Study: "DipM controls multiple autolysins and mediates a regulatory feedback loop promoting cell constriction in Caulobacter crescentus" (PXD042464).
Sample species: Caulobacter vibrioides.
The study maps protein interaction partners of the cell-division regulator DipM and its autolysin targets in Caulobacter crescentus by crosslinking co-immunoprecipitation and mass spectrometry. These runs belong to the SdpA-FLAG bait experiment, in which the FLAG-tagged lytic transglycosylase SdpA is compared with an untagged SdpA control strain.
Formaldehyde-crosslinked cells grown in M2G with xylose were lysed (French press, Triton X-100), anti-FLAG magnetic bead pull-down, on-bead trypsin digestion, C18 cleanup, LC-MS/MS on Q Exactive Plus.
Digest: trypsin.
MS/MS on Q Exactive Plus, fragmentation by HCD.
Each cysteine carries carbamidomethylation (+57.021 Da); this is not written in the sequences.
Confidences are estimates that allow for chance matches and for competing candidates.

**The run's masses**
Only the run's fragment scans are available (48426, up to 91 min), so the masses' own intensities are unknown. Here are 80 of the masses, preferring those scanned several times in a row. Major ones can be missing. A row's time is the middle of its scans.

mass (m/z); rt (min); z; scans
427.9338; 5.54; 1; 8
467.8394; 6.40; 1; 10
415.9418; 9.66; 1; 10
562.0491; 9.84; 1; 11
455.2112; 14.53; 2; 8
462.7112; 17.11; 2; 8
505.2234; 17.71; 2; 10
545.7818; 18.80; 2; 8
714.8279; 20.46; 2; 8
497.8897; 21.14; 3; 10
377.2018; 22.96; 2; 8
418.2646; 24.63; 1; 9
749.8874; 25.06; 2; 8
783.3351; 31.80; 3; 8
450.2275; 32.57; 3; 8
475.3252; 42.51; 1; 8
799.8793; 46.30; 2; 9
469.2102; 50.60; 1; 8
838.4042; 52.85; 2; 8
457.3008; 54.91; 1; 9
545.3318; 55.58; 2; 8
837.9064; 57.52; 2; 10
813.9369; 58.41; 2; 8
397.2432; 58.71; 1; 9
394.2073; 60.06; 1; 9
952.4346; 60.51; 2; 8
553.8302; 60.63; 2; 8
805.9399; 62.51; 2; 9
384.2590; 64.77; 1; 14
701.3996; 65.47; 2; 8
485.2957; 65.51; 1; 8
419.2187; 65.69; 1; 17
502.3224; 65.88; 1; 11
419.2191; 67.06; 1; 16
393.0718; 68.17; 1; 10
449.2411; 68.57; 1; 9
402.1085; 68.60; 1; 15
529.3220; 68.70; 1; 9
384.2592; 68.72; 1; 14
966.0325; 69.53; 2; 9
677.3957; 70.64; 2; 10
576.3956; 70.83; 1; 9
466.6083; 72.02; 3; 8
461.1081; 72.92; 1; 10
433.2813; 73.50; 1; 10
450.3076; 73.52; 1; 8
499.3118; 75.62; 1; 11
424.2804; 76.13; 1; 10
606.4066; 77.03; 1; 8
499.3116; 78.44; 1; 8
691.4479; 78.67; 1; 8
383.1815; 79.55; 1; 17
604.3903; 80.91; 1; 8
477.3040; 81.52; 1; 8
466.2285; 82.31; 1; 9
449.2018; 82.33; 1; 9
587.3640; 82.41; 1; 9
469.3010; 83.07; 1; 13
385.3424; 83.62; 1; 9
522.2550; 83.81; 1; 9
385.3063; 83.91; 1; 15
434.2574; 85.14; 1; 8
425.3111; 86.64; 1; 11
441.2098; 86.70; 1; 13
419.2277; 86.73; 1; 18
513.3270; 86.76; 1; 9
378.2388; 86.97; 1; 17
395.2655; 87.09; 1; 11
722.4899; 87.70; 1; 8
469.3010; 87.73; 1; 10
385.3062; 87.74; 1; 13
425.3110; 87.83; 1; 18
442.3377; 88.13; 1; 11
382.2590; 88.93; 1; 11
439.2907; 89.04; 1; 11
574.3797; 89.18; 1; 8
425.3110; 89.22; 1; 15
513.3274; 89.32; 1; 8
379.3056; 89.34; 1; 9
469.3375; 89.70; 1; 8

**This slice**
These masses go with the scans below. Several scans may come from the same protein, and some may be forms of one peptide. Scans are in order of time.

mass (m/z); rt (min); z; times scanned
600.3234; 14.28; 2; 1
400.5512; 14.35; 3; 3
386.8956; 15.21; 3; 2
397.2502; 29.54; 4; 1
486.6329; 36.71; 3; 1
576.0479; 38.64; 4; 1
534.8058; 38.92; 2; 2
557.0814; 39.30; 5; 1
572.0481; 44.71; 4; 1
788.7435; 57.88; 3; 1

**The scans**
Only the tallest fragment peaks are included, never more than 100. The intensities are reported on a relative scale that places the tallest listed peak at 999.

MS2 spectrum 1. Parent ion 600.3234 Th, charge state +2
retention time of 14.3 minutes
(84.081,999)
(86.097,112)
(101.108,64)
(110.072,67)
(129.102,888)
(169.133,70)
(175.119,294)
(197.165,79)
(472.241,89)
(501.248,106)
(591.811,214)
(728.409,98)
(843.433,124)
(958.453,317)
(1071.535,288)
Annotated peaks:
- 84.08: imm(K-NH3)
- 86.10: imm(L/I)
- 101.11: a1
- 175.12: y1
- 472.24: b4
- 501.25: y3
- 591.81: precursor-NH3^2
- 728.41: y5
- 843.43: y6
- 958.45: y7
- 1071.54: y8
Sequence: KLDDKVYYR
Certainty: secure
Next best: none found
Protein: Large ribosomal subunit protein uL13 (rplM, A0A0H3C7X8)

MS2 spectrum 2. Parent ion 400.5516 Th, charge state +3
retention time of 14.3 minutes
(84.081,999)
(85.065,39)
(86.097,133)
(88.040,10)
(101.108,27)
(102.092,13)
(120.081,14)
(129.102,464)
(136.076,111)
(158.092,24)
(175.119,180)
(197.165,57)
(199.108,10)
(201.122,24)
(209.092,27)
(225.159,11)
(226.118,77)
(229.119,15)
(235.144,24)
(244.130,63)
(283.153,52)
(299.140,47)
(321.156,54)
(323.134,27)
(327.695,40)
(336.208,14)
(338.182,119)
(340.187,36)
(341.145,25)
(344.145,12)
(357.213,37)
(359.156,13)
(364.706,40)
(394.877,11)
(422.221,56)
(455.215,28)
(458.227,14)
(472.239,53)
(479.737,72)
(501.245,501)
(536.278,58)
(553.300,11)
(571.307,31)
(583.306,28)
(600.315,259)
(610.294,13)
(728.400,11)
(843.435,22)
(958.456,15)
Same neutral mass as scan 1, at another charge and at about the same time. Recurring here: scan 1's b4, y1, y3, y6 and y7.
Annotated peaks:
- 84.08: imm(K-NH3)
- 86.10: imm(L/I)
- 88.04: imm(D)
- 101.11: a1
- 136.08: imm(Y)
- 158.09: y1-NH3
- 175.12: y1
- 201.12: int. LD-CO
- 225.16: b2-NH3
- 229.12: int. LD
- 244.13: int. DK
- 321.16: y2-NH3
- 338.18: y2
- 340.19: b3-NH3
- 344.15: int. LDD
- 357.21: b3
- 359.16: int. DDK
- 364.71: y5^2
- 394.88: precursor-NH3^3
- 422.22: y6^2
- 455.22: b4-NH3
- 458.23: int. DDKV
- 472.24: b4
- 479.74: y7^2
- 501.25: y3
- 536.28: y8^2
- 583.31: b5-NH3
- 600.32: y4
- 843.44: y6
- 958.46: y7
Sequence: KLDDKVYYR
Certainty: secure
Next best: none found
Protein: Large ribosomal subunit protein uL13 (rplM, A0A0H3C7X8)

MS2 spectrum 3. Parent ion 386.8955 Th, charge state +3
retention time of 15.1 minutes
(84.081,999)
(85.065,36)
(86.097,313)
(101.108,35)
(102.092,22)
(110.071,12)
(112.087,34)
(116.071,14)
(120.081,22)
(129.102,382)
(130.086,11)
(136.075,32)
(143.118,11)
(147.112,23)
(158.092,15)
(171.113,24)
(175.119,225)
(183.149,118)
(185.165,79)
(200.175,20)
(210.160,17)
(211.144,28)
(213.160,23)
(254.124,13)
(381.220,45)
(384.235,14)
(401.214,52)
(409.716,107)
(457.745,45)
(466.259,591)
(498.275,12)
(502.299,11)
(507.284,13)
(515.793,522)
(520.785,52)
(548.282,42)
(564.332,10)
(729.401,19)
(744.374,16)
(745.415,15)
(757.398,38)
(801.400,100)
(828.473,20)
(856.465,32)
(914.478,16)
Annotated peaks:
- 84.08: imm(K-NH3)
- 86.10: imm(L/I)
- 101.11: a1
- 112.09: imm(R-NH3)
- 120.08: imm(F)
- 143.12: int. LG-CO
- 158.09: y1-NH3
- 171.11: int. LG
- 175.12: y1
- 185.17: int. VL-CO
- 200.18: a2
- 210.16: b2-H2O
- 211.14: b2-NH3
- 213.16: int. VL
- 381.22: precursor-NH3^3
- 384.24: int. LGGR
- 401.21: y3
- 409.72: y7^2
- 457.75: y8-NH3^2
- 466.26: y8^2
- 507.28: y9-NH3^2
- 515.79: y9^2
- 548.28: y4
- 744.37: y6-NH3
- 801.40: y7-NH3
- 914.48: y8-NH3
Sequence: KVLGGRFPER
Certainty: secure
Next best: none found
Protein: Large ribosomal subunit protein uL13 (rplM, A0A0H3C7X8)

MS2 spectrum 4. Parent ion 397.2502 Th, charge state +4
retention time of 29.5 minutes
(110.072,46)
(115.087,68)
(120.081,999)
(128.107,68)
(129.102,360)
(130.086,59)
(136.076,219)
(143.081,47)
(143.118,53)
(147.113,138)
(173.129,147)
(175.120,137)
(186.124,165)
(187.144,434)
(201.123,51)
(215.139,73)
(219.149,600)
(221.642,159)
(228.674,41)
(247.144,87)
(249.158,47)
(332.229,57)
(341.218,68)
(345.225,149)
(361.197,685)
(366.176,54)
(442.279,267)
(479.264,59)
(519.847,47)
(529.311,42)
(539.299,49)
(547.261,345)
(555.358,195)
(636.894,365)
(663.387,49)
Annotated peaks:
- 129.10: y1-H2O
- 130.09: y1-NH3
- 136.08: imm(Y)
- 147.11: y1
- 173.13: a2
- 201.12: b2
- 332.23: y3
- 519.85: y10^2
- 555.36: y11^2
- 636.89: y12^2
Sequence: VTIYAARPGVIIGKK
Certainty: probable
Next best: none found
Protein: Small ribosomal subunit protein uS3 (rpsC, B8H4E0)

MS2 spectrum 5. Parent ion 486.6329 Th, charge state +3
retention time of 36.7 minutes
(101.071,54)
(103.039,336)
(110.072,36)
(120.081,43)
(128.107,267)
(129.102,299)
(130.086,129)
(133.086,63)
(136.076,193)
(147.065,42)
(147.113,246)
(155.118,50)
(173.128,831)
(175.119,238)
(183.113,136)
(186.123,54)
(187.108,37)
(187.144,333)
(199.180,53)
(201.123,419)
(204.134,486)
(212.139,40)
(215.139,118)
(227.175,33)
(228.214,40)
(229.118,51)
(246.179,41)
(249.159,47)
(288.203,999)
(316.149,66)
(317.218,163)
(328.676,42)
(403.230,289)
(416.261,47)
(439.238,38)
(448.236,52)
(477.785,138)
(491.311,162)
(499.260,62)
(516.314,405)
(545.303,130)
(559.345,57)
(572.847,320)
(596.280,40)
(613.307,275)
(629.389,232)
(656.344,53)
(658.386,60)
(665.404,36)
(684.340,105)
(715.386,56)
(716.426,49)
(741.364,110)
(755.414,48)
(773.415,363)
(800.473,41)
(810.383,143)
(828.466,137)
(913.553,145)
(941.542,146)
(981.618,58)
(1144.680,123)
Relative to scan 4, the neutral mass is about 128.09 Da lighter. Shared peaks include scan 4's b2 and y1. Shifted by that mass, divided by the ion's charge: that scan's y3 to 204.13 (y2 here), y11^2 to 491.31 (y10^2 here), y12^2 to 572.85 (y11^2 here).
Annotated peaks:
- 129.10: y1-H2O
- 130.09: y1-NH3
- 136.08: imm(Y)
- 147.11: y1
- 173.13: a2
- 183.11: b2-H2O
- 186.12: y2-H2O
- 187.11: y2-NH3
- 201.12: b2
- 204.13: y2
- 317.22: y3
- 491.31: y10^2
- 572.85: y11^2
- 629.39: y12^2
- 981.62: y10
- 1144.68: y11
Sequence: VTIYAARPGVIIGK
Certainty: probable
Next best: none found
Protein: Small ribosomal subunit protein uS3 (rpsC, B8H4E0)
Another precursor seems to contribute: QRVDGGAGSLLDLR, charge 3, m/z 486.27; its peaks: y1 175.12, y2 288.20, y3 403.23, b4 499.26, y4 516.31, b6 613.31, b7 684.34, y6 716.43, b8 741.36

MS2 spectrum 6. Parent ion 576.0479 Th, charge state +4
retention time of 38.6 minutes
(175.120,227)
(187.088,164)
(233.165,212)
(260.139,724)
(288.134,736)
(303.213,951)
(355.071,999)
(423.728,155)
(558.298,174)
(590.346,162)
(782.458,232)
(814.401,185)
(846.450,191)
Annotated peaks:
- 175.12: y1
- 260.14: a2
- 288.13: b2
- 303.21: y2
- 423.73: y7^2
- 846.45: y7
Sequence: TWIFKGEVLEHDPM[Oxidation]ALDKR
Certainty: uncertain
Next best: none found
Protein: Small ribosomal subunit protein uS3 (rpsC, B8H4E0), if the peptide is right

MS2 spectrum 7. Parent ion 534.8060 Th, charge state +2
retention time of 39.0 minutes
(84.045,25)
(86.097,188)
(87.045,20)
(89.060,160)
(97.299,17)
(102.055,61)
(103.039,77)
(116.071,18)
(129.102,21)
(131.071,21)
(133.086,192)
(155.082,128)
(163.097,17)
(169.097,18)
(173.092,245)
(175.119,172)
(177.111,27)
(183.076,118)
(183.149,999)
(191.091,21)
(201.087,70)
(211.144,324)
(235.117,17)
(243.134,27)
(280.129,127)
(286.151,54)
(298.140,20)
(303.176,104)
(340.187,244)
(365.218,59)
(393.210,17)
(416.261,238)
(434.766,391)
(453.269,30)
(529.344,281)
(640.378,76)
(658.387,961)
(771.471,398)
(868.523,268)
Annotated peaks:
- 84.05: imm(E-H2O)
- 86.10: imm(L/I)
- 102.06: a1
- 169.10: int. AP
- 173.09: a2
- 175.12: y1
- 183.08: b2-H2O
- 183.15: int. PI-CO
- 201.09: b2
- 211.14: int. PI
- 243.13: int. IE
- 280.13: b3-H2O
- 286.15: y2-NH3
- 298.14: b3
- 303.18: y2
- 340.19: int. PIE
- 393.21: b4-H2O
- 416.26: y3
- 434.77: y7^2
- 453.27: int. PIEI
- 529.34: y4
- 640.38: y5-H2O
- 658.39: y5
- 771.47: y6
- 868.52: y7
Sequence: EAPIEILQR
Certainty: secure
Next best: none found
Protein: Chromosome-partitioning protein ParB (parB, B8GW30)

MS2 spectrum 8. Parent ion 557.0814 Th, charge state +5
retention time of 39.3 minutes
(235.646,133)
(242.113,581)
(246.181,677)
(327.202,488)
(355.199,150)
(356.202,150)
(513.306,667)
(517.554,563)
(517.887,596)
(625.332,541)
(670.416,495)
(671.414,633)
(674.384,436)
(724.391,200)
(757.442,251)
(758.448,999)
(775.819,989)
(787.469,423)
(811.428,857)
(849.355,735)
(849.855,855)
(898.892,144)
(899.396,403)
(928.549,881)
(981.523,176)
Annotated peaks:
- 246.18: y2
- 327.20: int. VIN
- 517.55: b13^3
- 517.89: b13^3 13C
- 674.38: y6
- 775.82: b13^2
- 787.47: y7
- 849.36: b14^2
- 849.86: b14^2 13C
- 898.89: b15^2
Sequence: HRPDYTPHVDCGDFVVVINADKVK
Certainty: probable
Next best: none found
Protein: Large ribosomal subunit protein uL13 (rplM, A0A0H3C7X8)

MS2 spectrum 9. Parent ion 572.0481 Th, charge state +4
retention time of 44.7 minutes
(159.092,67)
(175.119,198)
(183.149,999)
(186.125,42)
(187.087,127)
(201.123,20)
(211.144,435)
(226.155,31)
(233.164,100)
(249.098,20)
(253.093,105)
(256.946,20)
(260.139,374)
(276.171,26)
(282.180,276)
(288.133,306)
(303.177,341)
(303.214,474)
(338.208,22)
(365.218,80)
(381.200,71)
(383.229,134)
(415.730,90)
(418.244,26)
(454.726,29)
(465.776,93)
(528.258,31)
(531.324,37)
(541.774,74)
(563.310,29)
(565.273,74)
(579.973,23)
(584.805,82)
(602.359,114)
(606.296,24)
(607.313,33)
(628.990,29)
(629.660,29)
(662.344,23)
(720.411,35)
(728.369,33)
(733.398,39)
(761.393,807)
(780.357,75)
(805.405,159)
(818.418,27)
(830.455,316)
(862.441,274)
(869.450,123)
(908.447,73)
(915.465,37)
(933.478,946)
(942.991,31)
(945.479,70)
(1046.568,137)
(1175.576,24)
Annotated peaks:
- 159.09: imm(W)
- 175.12: y1
- 260.14: a2
- 288.13: b2
- 303.21: y2
- 415.73: y7^2
- 418.24: y3
- 531.32: y4
- 541.77: y9^2
- 579.97: y15^3
- 602.36: y5
- 606.30: y10^2
- 628.99: y16^3
- 662.34: b11-NH3^2
- 728.37: b12^2
- 733.40: b6
- 805.41: y14^2
- 830.46: y7
- 862.44: b7
- 869.45: y15^2
- 942.99: y16^2
- 945.48: y8
Sequence: TWIFKGEVLEHDPMALDKR
Certainty: secure
Next best: none found
Protein: Small ribosomal subunit protein uS3 (rpsC, B8H4E0)

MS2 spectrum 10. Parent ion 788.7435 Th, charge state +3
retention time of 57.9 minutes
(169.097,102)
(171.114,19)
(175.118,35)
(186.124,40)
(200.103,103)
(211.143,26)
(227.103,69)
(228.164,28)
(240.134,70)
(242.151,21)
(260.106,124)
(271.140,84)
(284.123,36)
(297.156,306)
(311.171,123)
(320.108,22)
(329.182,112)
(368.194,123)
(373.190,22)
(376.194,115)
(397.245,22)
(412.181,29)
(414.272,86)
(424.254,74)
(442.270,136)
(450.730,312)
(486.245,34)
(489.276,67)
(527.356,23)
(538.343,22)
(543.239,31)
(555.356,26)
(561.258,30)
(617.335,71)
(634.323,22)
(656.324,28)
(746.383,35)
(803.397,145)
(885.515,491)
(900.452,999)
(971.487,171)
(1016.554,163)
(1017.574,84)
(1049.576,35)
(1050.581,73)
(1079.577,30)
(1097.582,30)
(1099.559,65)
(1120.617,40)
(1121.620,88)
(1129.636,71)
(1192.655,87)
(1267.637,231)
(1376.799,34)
Annotated peaks:
- 169.10: int. AP
- 171.11: b2
- 175.12: y1
- 200.10: int. AQ
- 240.13: b3-H2O
- 242.15: int. QL
- 271.14: int. AQA
- 284.12: int. PGE
- 297.16: int. PAQ
- 311.17: b4-H2O
- 329.18: b4
- 368.19: int. APAQ
- 376.19: y4
- 412.18: int. PGEQ
- 414.27: a5
- 424.25: b5-H2O
- 442.27: b5
- 450.73: y9^2
- 486.25: y10^2
- 489.28: y5
- 527.36: a6
- 555.36: b6
- 617.34: y6
- 634.32: y13^2
- 746.38: y7
- 803.40: y8
- 900.45: y9
- 971.49: y10
- 1079.58: b12-H2O
- 1097.58: b12
- 1099.56: y11
- 1267.64: y13
Sequence: GLSALLGEVDAAPAQAPGEQLGGSR
Certainty: secure
Next best: none found
Protein: Chromosome-partitioning protein ParB (parB, B8GW30)

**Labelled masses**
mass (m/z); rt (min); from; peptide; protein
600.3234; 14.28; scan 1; KLDDKVYYR; rplM
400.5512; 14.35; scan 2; KLDDKVYYR; rplM
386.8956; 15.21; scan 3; KVLGGRFPER; rplM
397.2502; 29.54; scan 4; VTIYAARPGVIIGKK; rpsC
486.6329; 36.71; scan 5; VTIYAARPGVIIGK; rpsC
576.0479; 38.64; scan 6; TWIFKGEVLEHDPM[Oxidation]ALDKR (uncertain); rpsC, if the peptide is right
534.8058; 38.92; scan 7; EAPIEILQR; parB
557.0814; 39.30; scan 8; HRPDYTPHVDCGDFVVVINADKVK; rplM
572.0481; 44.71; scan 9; TWIFKGEVLEHDPMALDKR; rpsC
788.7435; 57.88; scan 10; GLSALLGEVDAAPAQAPGEQLGGSR; parB

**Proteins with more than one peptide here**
- Scans 1, 2, 3 and 8: 3 peptides of Large ribosomal subunit protein uL13 (rplM, A0A0H3C7X8). These scans cover residues 42-65, 70-78 and 93-102 of its 157 residues.
- Scans 4, 5 and 9: 3 peptides of Small ribosomal subunit protein uS3 (rpsC, B8H4E0). These scans cover residues 66-80 and 200-218 of its 250 residues. Scan 6 may belong here too.
- Scans 7 and 10: 2 peptides of Chromosome-partitioning protein ParB (parB, B8GW30). These scans cover residues 21-54 of its 304 residues.